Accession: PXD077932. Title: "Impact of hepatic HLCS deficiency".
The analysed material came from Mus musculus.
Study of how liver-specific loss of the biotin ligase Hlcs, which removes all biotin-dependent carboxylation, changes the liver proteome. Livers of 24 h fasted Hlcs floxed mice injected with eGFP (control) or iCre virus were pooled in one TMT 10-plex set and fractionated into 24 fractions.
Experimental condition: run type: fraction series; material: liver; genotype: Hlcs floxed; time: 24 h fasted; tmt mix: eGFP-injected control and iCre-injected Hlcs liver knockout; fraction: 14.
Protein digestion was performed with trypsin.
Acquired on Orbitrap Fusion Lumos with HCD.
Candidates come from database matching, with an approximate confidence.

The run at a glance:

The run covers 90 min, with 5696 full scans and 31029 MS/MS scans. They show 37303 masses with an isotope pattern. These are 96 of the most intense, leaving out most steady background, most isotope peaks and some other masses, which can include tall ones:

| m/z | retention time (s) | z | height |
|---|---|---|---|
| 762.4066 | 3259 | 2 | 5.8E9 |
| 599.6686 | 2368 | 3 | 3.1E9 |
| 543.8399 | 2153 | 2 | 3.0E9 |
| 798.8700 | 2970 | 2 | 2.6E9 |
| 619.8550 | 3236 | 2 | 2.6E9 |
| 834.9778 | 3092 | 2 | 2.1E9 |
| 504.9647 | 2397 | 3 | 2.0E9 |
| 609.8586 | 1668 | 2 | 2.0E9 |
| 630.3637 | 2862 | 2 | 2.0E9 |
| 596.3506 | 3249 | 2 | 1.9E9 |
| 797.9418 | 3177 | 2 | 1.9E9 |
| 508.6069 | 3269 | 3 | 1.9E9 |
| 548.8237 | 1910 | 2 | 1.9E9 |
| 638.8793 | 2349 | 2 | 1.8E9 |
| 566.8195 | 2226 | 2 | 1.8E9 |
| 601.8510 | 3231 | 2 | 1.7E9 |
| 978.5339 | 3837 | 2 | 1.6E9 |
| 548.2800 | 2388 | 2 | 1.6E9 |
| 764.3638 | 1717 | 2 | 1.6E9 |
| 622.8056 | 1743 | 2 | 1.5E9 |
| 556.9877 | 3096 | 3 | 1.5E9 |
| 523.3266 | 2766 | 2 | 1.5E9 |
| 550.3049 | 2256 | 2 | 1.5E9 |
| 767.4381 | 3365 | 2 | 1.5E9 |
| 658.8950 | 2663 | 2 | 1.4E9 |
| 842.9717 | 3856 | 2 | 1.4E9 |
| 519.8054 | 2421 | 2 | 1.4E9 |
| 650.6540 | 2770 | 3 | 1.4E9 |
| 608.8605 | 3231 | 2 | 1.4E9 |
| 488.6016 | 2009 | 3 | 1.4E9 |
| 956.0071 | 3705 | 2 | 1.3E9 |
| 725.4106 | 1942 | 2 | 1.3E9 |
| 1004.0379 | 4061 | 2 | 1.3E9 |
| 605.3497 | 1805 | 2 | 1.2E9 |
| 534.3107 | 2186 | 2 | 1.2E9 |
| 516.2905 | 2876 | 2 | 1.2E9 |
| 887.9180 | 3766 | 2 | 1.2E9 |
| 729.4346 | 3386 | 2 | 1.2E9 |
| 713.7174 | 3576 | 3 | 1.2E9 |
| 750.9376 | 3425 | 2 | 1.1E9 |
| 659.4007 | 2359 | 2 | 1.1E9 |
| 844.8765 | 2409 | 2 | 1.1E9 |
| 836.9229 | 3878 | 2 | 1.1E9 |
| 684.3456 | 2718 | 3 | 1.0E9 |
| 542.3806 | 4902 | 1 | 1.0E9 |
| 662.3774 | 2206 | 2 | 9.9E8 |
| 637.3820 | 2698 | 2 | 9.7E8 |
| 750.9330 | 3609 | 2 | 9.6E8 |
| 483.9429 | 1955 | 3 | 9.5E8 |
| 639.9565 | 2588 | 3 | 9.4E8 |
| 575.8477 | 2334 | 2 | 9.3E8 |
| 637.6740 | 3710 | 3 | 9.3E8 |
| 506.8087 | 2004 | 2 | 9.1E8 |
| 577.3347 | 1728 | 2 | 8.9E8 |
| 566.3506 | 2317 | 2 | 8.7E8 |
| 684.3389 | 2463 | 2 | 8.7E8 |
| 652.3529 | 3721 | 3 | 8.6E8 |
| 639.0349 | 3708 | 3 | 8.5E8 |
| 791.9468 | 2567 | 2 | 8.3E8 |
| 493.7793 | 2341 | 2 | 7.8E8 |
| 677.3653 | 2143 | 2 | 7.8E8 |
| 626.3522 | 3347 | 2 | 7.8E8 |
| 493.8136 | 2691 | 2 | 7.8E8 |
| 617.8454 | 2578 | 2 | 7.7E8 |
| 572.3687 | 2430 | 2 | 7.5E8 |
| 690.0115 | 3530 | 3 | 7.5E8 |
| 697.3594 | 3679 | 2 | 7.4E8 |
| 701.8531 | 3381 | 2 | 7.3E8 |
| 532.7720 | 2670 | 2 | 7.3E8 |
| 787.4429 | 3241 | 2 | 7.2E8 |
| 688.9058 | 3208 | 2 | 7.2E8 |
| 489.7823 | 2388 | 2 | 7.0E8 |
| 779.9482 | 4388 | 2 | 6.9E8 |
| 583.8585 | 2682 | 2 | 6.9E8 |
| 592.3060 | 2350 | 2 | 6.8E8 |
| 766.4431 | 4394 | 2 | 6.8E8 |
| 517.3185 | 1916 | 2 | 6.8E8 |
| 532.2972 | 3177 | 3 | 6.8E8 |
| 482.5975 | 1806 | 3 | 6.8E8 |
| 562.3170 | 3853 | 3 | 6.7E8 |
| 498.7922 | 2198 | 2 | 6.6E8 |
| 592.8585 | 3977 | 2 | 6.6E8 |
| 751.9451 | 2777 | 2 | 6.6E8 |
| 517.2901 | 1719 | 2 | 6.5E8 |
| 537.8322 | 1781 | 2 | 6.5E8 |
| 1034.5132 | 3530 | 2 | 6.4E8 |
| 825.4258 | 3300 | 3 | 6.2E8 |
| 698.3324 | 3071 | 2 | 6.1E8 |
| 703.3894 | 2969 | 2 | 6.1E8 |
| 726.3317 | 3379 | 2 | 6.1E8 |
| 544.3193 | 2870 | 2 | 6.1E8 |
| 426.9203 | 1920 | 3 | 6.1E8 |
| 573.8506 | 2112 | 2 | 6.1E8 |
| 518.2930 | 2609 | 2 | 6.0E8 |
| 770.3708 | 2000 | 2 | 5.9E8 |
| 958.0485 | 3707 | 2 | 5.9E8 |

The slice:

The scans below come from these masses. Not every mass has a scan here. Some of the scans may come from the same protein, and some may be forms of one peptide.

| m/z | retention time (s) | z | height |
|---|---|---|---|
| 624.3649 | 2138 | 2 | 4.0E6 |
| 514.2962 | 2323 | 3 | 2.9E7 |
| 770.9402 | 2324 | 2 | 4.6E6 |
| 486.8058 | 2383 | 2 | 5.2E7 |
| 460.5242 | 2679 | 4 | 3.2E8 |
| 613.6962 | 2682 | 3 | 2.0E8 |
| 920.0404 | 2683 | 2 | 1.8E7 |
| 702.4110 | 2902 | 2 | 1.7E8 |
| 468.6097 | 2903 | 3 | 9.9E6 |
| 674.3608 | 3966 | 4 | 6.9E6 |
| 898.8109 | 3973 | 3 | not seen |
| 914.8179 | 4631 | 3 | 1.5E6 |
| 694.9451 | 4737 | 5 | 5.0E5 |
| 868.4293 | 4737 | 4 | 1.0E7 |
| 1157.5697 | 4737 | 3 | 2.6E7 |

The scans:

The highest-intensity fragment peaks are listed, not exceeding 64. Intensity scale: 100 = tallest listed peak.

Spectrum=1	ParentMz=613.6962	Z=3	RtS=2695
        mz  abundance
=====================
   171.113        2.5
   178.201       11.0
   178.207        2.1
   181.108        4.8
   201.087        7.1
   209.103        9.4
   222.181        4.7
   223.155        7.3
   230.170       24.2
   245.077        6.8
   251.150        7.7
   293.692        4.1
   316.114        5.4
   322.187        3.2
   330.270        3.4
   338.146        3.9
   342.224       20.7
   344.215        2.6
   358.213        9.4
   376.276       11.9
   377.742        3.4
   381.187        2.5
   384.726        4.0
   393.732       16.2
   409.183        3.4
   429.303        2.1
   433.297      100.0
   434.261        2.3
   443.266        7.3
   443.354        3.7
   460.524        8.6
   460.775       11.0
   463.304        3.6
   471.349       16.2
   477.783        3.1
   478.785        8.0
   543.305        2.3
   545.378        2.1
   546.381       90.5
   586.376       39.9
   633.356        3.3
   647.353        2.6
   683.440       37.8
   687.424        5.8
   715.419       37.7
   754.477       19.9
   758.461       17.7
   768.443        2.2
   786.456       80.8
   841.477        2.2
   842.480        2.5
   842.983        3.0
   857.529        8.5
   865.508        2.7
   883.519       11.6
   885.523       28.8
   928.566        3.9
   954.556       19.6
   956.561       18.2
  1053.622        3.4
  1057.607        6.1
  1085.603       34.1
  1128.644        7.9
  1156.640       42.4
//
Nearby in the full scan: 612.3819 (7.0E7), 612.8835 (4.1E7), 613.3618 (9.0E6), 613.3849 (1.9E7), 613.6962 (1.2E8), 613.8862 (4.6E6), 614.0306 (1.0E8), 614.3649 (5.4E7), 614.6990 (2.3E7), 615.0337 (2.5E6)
Plausible peptides:
1) K(tmt)LDEAVAEAHLGK(tmt) 98%
Peaks accounted for:
  376.276 y1 +K(tmt)
  433.297 y2 +G
  546.381 y3 +L
  683.440 y4 +H
  342.224 y4^2
  754.477 y5 +A
  377.742 y5^2
  883.519 y6 +E
  954.556 y7 +A
  477.783 y7^2
  1053.622 y8 +V
  471.349 b2 +K(tmt)L
  586.376 b3 +D
  293.692 b3^2
  715.419 b4 +E
  358.213 b4^2
  786.456 b5 +A
  393.732 b5^2
  885.523 b6 +V
  443.266 b6^2
  956.561 b7 +A
  478.785 b7^2
  1085.603 b8 +E
  543.305 b8^2
  1156.640 b9 +A
  647.353 b10^2 +H
  865.508 y6-H2O
  768.443 b5-H2O
  384.726 b5-H2O^2
  434.261 b6-H2O^2
  330.270 a1
  443.354 a2
  687.424 a4
  758.461 a5
  857.529 a6
  928.566 a7
  1057.607 a8
  1128.644 a9
  171.113 int. AV
  181.108 int. AH-CO
  201.087 int. EA
  209.103 int. AH
  223.155 int. HL-CO
  245.077 int. DE
  251.150 int. HL
  316.114 int. DEA
  322.187 int. AHL
  338.146 int. EAH
  409.183 int. AEAH
  230.170 intact tag

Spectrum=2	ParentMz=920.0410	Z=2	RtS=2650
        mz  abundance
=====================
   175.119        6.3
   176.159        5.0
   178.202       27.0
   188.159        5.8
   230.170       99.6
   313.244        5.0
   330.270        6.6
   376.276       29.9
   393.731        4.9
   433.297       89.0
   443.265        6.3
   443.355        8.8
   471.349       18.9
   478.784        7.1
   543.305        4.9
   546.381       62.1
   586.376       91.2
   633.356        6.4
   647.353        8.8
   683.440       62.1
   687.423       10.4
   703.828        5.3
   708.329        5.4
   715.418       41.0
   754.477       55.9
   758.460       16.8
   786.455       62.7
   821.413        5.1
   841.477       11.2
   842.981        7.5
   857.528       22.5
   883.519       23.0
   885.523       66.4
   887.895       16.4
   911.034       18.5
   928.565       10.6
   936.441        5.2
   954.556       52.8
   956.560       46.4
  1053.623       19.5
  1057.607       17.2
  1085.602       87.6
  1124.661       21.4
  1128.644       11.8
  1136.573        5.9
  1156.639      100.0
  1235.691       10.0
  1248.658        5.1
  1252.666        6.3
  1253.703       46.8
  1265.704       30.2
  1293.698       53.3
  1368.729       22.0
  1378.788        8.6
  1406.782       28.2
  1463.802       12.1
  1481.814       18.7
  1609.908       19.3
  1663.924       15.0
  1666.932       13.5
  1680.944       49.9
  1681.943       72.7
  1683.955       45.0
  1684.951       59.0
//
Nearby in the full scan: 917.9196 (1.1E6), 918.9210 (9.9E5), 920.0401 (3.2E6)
Same neutral mass as scan 1, in a different charge state. The peaks in common include that scan's y1, y2, y3, y4, y5, y6, y7 and y8.
Plausible peptides:
1) K(tmt)LDEAVAEAHLGK(tmt) 65%
2) (tmt)-KLDEAVAEAHLGK(tmt) 30%
Too few site-determining ions to place the modification firmly.
Fragments explained for the leading candidate:
  376.276 y1 +K(tmt)
  433.297 y2 +G
  546.381 y3 +L
  683.440 y4 +H
  754.477 y5 +A
  883.519 y6 +E
  954.556 y7 +A
  1053.623 y8 +V
  1124.661 y9 +A
  1253.703 y10 +E
  1368.729 y11 +D
  1481.814 y12 +L
  471.349 b2 +K(tmt)L
  586.376 b3 +D
  715.418 b4 +E
  786.455 b5 +A
  885.523 b6 +V
  443.265 b6^2
  956.560 b7 +A
  478.784 b7^2
  1085.602 b8 +E
  543.305 b8^2
  1156.639 b9 +A
  1293.698 b10 +H
  647.353 b10^2
  1406.782 b11 +L
  1463.802 b12 +G
  1235.691 y10-H2O
  330.270 a1
  443.355 a2
  687.423 a4
  758.460 a5
  857.528 a6
  928.565 a7
  1057.607 a8
  1128.644 a9
  1265.704 a10
  1378.788 a11
  911.034 parent-H2O^2
  230.170 intact tag

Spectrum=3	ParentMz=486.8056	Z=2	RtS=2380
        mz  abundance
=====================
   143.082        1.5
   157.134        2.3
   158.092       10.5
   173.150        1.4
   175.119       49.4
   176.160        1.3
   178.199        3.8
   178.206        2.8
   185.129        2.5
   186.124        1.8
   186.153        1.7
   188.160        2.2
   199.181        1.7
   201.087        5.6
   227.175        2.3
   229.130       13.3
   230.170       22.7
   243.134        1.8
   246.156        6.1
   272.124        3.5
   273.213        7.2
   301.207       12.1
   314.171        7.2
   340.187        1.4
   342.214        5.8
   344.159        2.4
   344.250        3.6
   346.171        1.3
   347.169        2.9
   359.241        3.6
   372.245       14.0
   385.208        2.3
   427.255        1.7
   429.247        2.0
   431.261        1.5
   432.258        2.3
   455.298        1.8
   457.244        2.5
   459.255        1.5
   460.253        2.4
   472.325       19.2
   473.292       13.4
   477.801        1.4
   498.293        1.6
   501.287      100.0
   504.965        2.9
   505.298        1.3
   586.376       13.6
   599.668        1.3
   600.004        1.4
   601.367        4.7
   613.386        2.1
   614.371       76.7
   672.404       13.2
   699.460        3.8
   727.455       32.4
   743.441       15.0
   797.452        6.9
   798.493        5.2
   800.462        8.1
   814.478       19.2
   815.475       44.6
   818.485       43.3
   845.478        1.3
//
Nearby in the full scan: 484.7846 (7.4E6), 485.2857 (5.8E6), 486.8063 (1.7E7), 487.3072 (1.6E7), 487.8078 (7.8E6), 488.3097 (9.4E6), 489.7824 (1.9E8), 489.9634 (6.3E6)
Plausible peptides:
1) (tmt)-AAEILAR 95%
Peaks accounted for:
  175.119 y1 +R
  246.156 y2 +A
  359.241 y3 +L
  472.325 y4 +I
  601.367 y5 +E
  672.404 y6 +A
  301.207 b1 +(tmt)-A
  372.245 b2 +A
  501.287 b3 +E
  614.371 b4 +I
  727.455 b5 +L
  798.493 b6 +A
  158.092 y1-NH3
  229.130 y2-NH3
  342.214 y3-NH3
  455.298 y4-NH3
  273.213 a1
  344.250 a2
  473.292 a3
  586.376 a4
  699.460 a5
  477.801 parent-H2O^2
  157.134 int. LA-CO
  185.129 int. LA
  199.181 int. IL-CO
  201.087 int. AE
  227.175 int. IL
  243.134 int. EI
  314.171 int. AEI
  427.255 int. AEIL
  230.170 intact tag

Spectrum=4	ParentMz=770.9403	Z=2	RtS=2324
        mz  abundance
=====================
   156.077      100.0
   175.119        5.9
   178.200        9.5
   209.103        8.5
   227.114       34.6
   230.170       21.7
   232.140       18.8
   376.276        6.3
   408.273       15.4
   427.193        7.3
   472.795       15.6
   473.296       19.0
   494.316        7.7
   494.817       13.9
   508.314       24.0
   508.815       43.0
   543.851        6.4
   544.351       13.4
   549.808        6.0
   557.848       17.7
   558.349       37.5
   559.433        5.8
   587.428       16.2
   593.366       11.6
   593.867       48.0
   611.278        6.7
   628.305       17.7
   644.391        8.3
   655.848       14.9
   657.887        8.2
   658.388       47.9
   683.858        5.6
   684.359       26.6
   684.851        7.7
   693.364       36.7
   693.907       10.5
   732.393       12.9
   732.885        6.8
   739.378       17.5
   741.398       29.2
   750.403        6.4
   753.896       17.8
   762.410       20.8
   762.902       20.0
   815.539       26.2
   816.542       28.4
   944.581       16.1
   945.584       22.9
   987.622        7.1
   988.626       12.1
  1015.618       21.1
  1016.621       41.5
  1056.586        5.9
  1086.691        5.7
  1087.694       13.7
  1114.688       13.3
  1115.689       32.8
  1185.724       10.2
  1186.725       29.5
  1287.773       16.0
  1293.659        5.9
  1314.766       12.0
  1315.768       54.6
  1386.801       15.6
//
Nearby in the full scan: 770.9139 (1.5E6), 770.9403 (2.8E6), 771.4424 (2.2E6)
Plausible peptides:
1) (tmt)-K(tmt)LDEAVAEAH 99%
Peaks accounted for:
  156.077 y1 +H
  227.114 y2 +A
  427.193 y4 +AE
  587.428 b1 +(tmt)-K(tmt)
  815.539 b3 +LD
  944.581 b4 +E
  1015.618 b5 +A
  508.314 b5^2
  1114.688 b6 +V
  557.848 b6^2
  1185.724 b7 +A
  593.366 b7^2
  1314.766 b8 +E
  657.887 b8^2
  209.103 y2-H2O
  559.433 a1
  987.622 a5
  1086.691 a6
  230.170 intact tag

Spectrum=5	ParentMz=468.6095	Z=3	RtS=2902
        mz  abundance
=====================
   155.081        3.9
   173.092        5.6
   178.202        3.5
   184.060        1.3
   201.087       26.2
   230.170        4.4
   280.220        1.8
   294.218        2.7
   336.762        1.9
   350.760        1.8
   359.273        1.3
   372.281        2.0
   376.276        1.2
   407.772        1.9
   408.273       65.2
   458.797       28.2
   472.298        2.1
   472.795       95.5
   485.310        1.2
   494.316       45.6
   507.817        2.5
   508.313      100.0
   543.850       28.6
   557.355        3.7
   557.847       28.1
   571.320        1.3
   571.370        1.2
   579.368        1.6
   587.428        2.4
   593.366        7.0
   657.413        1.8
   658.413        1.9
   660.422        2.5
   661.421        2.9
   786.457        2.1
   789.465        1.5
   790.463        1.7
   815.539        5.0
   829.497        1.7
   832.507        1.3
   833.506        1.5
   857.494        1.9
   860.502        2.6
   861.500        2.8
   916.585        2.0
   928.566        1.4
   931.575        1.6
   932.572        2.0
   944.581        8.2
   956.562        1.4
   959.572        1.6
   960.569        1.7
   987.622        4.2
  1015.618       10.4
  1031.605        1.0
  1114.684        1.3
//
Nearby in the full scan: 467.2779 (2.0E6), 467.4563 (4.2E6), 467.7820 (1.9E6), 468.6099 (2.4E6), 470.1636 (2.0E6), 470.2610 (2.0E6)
Relative to scan 4, the neutral mass is about 137.06 Da lighter. Recurring here: that scan's b1, b3, b4, b5, b5^2, b6, b6^2 and b7^2.
Plausible peptides:
1) (tmt)-K(tmt)LDEAVAEA 99%
Peaks accounted for:
  587.428 b1 +(tmt)-K(tmt)
  294.218 b1^2
  350.760 b2^2 +L
  815.539 b3 +D
  408.273 b3^2
  944.581 b4 +E
  472.795 b4^2
  1015.618 b5 +A
  508.313 b5^2
  1114.684 b6 +V
  557.847 b6^2
  593.366 b7^2 +A
  201.087 y2-H2O
  916.585 a4
  987.622 a5
  230.170 intact tag

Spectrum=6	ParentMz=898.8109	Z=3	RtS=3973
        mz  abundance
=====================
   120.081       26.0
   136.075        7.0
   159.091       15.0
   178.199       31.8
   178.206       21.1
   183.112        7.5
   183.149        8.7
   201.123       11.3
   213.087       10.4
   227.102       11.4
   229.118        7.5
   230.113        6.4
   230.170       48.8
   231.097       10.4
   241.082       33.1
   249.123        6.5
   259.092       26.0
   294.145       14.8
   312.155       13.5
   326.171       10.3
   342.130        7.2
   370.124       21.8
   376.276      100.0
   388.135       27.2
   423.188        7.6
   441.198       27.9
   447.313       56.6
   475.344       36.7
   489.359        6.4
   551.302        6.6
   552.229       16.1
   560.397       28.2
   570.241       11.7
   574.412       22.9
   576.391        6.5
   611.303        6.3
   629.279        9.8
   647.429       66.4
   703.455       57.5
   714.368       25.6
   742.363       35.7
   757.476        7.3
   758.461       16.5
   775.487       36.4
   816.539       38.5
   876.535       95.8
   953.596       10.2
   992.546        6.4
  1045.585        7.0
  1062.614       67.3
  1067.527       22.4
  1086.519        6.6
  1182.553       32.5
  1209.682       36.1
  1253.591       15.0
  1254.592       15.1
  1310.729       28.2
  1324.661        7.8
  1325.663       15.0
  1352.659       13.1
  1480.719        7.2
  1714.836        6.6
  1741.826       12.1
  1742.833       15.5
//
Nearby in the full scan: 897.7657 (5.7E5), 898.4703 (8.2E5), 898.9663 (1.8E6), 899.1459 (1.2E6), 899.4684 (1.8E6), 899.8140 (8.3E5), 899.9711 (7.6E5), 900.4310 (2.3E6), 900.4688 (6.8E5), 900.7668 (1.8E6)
Plausible peptides:
1) DRWGNIPLDDAVQFNHLEVVK(tmt) 99%
Peaks accounted for:
  376.276 y1 +K(tmt)
  475.344 y2 +V
  574.412 y3 +V
  703.455 y4 +E
  816.539 y5 +L
  953.596 y6 +H
  629.279 b5
  742.363 b6 +I
  1067.527 b9 +PLD
  1182.553 b10 +D
  1253.591 b11 +A
  1352.659 b12 +V
  1480.719 b13 +Q
  1741.826 b15 +FN
  714.368 a6
  1324.661 a12
  326.171 int. PLD
  441.198 int. PLDD
  611.303 int. PLDDAV
  120.081 imm F
  159.091 imm W
  230.170 intact tag
  1254.592 b11 13C
  1742.833 b15 13C

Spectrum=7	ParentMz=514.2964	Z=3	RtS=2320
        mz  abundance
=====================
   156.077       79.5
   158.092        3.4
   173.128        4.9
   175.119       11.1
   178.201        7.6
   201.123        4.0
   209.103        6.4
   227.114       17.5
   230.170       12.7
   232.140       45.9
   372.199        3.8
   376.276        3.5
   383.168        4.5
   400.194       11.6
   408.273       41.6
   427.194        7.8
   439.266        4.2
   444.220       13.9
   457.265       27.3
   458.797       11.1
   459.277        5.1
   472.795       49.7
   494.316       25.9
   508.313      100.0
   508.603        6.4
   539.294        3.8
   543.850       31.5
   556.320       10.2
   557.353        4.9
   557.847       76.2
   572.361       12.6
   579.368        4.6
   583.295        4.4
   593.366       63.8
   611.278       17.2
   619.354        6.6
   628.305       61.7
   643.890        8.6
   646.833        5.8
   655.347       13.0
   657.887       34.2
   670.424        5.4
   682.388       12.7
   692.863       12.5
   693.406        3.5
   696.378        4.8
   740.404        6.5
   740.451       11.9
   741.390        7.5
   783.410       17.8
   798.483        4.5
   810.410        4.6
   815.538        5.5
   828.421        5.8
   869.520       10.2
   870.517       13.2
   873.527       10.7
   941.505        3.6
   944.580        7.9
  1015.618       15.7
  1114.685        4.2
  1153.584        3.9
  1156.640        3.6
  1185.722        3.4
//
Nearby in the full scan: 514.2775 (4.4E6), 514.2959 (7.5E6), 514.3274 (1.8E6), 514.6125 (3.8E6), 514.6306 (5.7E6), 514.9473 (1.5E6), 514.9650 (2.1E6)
Same neutral mass as scan 4, at another charge and at about the same time. Recurring here: that scan's b6, b6^2, b7, b7^2, b8^2, y1, y2 and y4.
Plausible peptides:
1) (tmt)-K(tmt)LDEAVAEAH 99%
Peaks accounted for:
  156.077 y1 +H
  227.114 y2 +A
  427.194 y4 +AE
  815.538 b3 +(tmt)-K(tmt)LD
  408.273 b3^2
  944.580 b4 +E
  472.795 b4^2
  1015.618 b5 +A
  508.313 b5^2
  1114.685 b6 +V
  557.847 b6^2
  1185.722 b7 +A
  593.366 b7^2
  657.887 b8^2 +E
  693.406 b9^2 +A
  209.103 y2-H2O
  230.170 intact tag

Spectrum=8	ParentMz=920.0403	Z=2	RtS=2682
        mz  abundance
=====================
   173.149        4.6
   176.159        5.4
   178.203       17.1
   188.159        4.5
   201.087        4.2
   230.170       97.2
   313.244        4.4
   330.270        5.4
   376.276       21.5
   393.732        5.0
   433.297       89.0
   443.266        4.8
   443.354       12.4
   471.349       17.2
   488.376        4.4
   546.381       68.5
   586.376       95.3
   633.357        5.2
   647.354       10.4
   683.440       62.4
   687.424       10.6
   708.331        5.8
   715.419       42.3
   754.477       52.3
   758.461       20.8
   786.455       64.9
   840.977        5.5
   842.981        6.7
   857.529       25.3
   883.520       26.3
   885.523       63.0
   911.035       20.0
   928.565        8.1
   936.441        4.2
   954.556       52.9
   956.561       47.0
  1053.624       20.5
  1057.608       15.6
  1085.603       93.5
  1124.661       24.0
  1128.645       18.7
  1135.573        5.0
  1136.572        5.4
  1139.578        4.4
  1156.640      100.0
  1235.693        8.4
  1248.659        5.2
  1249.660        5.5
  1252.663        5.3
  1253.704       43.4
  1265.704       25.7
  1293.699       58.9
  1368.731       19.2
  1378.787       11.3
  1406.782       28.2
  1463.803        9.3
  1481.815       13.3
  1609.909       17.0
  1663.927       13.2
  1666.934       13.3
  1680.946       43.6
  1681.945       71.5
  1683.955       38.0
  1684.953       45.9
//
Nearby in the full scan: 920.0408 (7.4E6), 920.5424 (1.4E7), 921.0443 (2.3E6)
Same neutral mass as scan 1, at another charge and at about the same time. Recurring here: that scan's y1, y2, y3, y4, y5, y6, y7 and y8.
Plausible peptides:
1) K(tmt)LDEAVAEAHLGK(tmt) 85%
2) (tmt)-KLDEAVAEAHLGK(tmt) 15%
Too few site-determining ions to place the modification firmly.
Fragments explained for the leading candidate:
  376.276 y1 +K(tmt)
  433.297 y2 +G
  546.381 y3 +L
  683.440 y4 +H
  754.477 y5 +A
  883.520 y6 +E
  954.556 y7 +A
  1053.624 y8 +V
  1124.661 y9 +A
  1253.704 y10 +E
  1368.731 y11 +D
  1481.815 y12 +L
  471.349 b2 +K(tmt)L
  586.376 b3 +D
  715.419 b4 +E
  786.455 b5 +A
  885.523 b6 +V
  443.266 b6^2
  956.561 b7 +A
  1085.603 b8 +E
  1156.640 b9 +A
  1293.699 b10 +H
  647.354 b10^2
  1406.782 b11 +L
  1463.803 b12 +G
  1235.693 y10-H2O
  330.270 a1
  443.354 a2
  687.424 a4
  758.461 a5
  857.529 a6
  928.565 a7
  1057.608 a8
  1128.645 a9
  1265.704 a10
  1378.787 a11
  911.035 parent-H2O^2
  201.087 int. EA
  230.170 intact tag

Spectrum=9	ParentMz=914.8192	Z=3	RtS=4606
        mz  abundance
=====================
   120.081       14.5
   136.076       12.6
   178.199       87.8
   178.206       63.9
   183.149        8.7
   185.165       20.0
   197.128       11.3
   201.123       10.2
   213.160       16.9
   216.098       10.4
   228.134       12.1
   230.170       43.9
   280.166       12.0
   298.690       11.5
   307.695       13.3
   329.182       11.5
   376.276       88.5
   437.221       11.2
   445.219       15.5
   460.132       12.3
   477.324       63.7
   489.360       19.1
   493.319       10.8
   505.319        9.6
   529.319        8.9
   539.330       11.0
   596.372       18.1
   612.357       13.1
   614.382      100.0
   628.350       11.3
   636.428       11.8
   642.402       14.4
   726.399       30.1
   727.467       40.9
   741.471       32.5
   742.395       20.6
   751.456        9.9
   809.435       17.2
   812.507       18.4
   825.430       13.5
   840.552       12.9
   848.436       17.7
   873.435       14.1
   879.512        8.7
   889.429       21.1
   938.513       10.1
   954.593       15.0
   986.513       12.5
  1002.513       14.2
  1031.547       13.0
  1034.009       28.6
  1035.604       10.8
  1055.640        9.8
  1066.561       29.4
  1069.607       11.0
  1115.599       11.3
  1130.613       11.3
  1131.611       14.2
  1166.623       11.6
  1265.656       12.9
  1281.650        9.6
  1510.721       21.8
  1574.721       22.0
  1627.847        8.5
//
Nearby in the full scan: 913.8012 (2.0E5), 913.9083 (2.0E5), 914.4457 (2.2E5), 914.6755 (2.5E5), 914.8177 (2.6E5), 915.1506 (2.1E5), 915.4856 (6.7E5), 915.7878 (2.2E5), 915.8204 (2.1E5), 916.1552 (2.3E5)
Plausible peptides:
1) (tmt)-DGP(ox)LNM(ox)ILDDGGDLTNLIHTK(tmt) 65%
Peaks accounted for:
  376.276 y1 +K(tmt)
  477.324 y2 +T
  614.382 y3 +H
  307.695 y3^2
  727.467 y4 +I
  840.552 y5 +L
  954.593 y6 +N
  1055.640 y7 +T
  1627.847 y13
  628.350 b4
  742.395 b5 +N
  889.429 b6 +M(ox)
  1002.513 b7 +I
  1115.599 b8 +L
  1574.721 b13
  596.372 y3-H2O
  298.690 y3-H2O^2
  825.430 b6-CH4SO
  938.513 b7-CH4SO
  1166.623 b9-CH4SO
  1281.650 b10-CH4SO
  1510.721 b13-CH4SO
  329.182 int. LTN
  230.170 intact tag

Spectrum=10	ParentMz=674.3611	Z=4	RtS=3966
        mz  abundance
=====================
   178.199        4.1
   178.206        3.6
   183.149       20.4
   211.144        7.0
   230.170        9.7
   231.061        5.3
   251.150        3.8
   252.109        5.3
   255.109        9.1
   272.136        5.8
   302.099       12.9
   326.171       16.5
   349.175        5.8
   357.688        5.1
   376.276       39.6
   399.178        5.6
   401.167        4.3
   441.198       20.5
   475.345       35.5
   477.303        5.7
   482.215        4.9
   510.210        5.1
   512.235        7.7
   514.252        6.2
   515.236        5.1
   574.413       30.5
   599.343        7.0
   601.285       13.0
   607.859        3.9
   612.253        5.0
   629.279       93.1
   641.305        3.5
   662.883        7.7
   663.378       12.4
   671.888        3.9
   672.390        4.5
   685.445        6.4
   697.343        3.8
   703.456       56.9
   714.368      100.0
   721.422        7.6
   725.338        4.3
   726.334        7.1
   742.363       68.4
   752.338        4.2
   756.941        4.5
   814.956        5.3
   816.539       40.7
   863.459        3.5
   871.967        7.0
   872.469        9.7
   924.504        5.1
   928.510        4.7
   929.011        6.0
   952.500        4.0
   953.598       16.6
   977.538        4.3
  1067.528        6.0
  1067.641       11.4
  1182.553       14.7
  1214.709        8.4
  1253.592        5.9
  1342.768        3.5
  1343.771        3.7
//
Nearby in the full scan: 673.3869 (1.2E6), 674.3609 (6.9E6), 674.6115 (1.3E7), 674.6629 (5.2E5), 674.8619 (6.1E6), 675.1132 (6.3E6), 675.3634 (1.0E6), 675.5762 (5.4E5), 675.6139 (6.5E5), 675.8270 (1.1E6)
Same neutral mass as scan 6, in a different charge state and at about the same time. The peaks in common include that scan's b10, b11, y1, y2, y3, y4, y5 and y6.
Plausible peptides:
1) DRWGNIPLDDAVQFNHLEVVK(tmt) 99%
Peaks accounted for:
  376.276 y1 +K(tmt)
  475.345 y2 +V
  574.413 y3 +V
  703.456 y4 +E
  816.539 y5 +L
  953.598 y6 +H
  477.303 y6^2
  1067.641 y7 +N
  1214.709 y8 +F
  607.859 y8^2
  1342.768 y9 +Q
  671.888 y9^2
  721.422 y10^2 +V
  756.941 y11^2 +A
  871.967 y13^2 +DD
  928.510 y14^2 +L
  272.136 b2 +DR
  515.236 b4 +WG
  629.279 b5 +N
  742.363 b6 +I
  952.500 b8 +PL
  1067.528 b9 +D
  1182.553 b10 +D
  1253.592 b11 +A
  685.445 y4-H2O
  599.343 y8-NH3^2
  662.883 y9-H2O^2
  663.378 y9-NH3^2
  863.459 y13-NH3^2
  255.109 b2-NH3
  612.253 b5-NH3
  725.338 b6-NH3
  601.285 a5
  714.368 a6
  924.504 a8
  183.149 int. IP-CO
  211.144 int. IP
  231.061 int. DD
  251.150 int. HL
  252.109 int. NH
  302.099 int. DDA
  326.171 int. PLD
  399.178 int. FNH
  401.167 int. DDAV
  441.198 int. PLDD
  512.235 int. PLDDA
  514.252 int. RWGN
  230.170 intact tag
  672.390 y9^2 13C
  872.469 y13^2 13C
  929.011 y14^2 13C
  1343.771 y9 13C

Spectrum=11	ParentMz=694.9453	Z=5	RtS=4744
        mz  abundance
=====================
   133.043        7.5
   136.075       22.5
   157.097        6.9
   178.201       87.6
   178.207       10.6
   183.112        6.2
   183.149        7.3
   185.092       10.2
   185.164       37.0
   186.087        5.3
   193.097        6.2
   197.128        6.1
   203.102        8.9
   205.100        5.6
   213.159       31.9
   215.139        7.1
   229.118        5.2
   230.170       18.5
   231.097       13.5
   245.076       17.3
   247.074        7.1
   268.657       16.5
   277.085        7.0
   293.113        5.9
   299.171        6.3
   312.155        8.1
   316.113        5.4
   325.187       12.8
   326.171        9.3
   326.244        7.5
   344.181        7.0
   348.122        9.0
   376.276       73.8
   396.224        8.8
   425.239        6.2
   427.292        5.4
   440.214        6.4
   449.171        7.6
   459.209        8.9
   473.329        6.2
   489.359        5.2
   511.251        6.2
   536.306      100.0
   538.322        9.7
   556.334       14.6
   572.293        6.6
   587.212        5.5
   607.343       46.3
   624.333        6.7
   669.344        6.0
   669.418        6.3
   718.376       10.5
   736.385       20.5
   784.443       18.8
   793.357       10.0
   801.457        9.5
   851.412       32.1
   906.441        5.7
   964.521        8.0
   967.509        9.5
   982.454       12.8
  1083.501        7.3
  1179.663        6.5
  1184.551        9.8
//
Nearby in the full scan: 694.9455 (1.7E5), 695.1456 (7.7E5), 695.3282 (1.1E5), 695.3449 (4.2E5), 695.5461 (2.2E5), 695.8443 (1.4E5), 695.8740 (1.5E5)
Plausible peptides:
1) VIITEIDPINALQAAM(ox)EGYEVTTMDEAC(cam)K(tmt) 98%
Peaks accounted for:
  376.276 y1 +K(tmt)
  536.306 y2 +C(cam)
  268.657 y2^2
  607.343 y3 +A
  736.385 y4 +E
  851.412 y5 +D
  982.454 y6 +M
  1083.501 y7 +T
  1184.551 y8 +T
  213.159 b2 +VI
  326.244 b3 +I
  427.292 b4 +T
  556.334 b5 +E
  669.418 b6 +I
  784.443 b7 +D
  1179.663 b11
  718.376 y4-H2O
  538.322 b5-H2O
  185.164 a2
  185.092 int. TT-H2O
  186.087 int. NA
  197.128 int. IT-H2O
  203.102 int. TT
  215.139 int. IT
  229.118 int. ID
  231.097 int. TE
  245.076 int. DE
  247.074 int. MD
  277.085 int. M(ox)E
  293.113 int. YE
  299.171 int. INA
  316.113 int. DEA
  325.187 int. PIN
  326.171 int. IDP
  344.181 int. ITE
  348.122 int. AM(ox)E
  396.224 int. PINA
  440.214 int. DPIN
  449.171 int. TTMD
  459.209 int. TEID
  133.043 imm C(cam)
  136.075 imm Y
  230.170 intact tag

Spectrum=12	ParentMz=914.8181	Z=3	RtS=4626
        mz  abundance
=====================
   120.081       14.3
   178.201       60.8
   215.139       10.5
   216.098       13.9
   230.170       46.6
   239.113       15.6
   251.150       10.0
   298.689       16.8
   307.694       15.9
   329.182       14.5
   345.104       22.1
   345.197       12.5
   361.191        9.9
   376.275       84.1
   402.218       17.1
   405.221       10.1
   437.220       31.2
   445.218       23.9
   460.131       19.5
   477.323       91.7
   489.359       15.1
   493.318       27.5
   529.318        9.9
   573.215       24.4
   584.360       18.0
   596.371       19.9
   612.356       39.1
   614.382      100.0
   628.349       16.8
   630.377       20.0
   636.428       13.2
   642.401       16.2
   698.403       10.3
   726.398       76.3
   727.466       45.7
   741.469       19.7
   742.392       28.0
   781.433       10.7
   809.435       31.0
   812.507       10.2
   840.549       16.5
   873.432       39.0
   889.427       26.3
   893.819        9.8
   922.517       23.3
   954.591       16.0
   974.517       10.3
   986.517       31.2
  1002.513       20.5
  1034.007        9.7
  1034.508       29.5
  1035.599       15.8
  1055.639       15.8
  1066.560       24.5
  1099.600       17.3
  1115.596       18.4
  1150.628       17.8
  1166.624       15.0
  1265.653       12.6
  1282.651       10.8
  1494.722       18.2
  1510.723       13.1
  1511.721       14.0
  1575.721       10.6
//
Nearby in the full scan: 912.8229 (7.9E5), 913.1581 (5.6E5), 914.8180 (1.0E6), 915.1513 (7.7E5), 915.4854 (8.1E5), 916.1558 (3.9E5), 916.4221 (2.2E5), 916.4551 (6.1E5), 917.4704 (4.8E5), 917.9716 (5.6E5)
Plausible peptides:
1) (tmt)-DGPLNM(diox)ILDDGGDLTNLIHTK(tmt) 90%
Peaks accounted for:
  376.275 y1 +K(tmt)
  477.323 y2 +T
  614.382 y3 +H
  307.694 y3^2
  727.466 y4 +I
  840.549 y5 +L
  954.591 y6 +N
  1055.639 y7 +T
  345.197 b1 +(tmt)-D
  402.218 b2 +G
  612.356 b4 +PL
  726.398 b5 +N
  889.427 b6 +M(diox)
  1002.513 b7 +I
  1115.596 b8 +L
  596.371 y3-H2O
  298.689 y3-H2O^2
  584.360 a4
  698.403 a5
  974.517 a7
  215.139 int. LT
  216.098 int. TN
  239.113 int. HT
  251.150 int. IH
  329.182 int. LTN
  345.104 int. DDGG
  230.170 intact tag

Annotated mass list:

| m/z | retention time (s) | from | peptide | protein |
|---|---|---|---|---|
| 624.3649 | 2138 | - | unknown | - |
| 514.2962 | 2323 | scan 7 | (tmt)-K(tmt)LDEAVAEAH | Ahcy |
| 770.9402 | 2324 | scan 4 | (tmt)-K(tmt)LDEAVAEAH | Ahcy |
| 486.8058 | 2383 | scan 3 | (tmt)-AAEILAR | Atp1a1 (or a close relative) |
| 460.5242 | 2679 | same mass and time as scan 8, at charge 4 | K(tmt)LDEAVAEAHLGK(tmt) (site uncertain) | Ahcy |
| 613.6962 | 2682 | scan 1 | K(tmt)LDEAVAEAHLGK(tmt) | Ahcy |
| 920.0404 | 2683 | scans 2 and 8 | K(tmt)LDEAVAEAHLGK(tmt) (site uncertain) | Ahcy |
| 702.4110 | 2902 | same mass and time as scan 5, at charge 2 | (tmt)-K(tmt)LDEAVAEA | Ahcy |
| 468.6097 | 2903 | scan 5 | (tmt)-K(tmt)LDEAVAEA | Ahcy |
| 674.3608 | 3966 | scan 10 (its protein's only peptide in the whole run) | DRWGNIPLDDAVQFNHLEVVK(tmt) | Gls2 (rests on one peptide) |
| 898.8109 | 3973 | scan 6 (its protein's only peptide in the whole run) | DRWGNIPLDDAVQFNHLEVVK(tmt) | Gls2 (rests on one peptide) |
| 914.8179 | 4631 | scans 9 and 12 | (tmt)-DGPLNM(diox)ILDDGGDLTNLIHTK(tmt) | Ahcy |
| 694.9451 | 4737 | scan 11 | VIITEIDPINALQAAM(ox)EGYEVTTMDEAC(cam)K(tmt) | Ahcy |
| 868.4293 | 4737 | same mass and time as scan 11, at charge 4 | VIITEIDPINALQAAM(ox)EGYEVTTMDEAC(cam)K(tmt) | Ahcy |
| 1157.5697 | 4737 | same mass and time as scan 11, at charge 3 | VIITEIDPINALQAAM(ox)EGYEVTTMDEAC(cam)K(tmt) | Ahcy |

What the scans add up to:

- Scans 1, 2, 4, 5, 7, 8, 11 and 12: 5 peptides of Adenosylhomocysteinase (Ahcy, P50247). These scans cover residues 122-142, 239-267 and 389-401 of its 432 residues. Scan 9 may belong here too.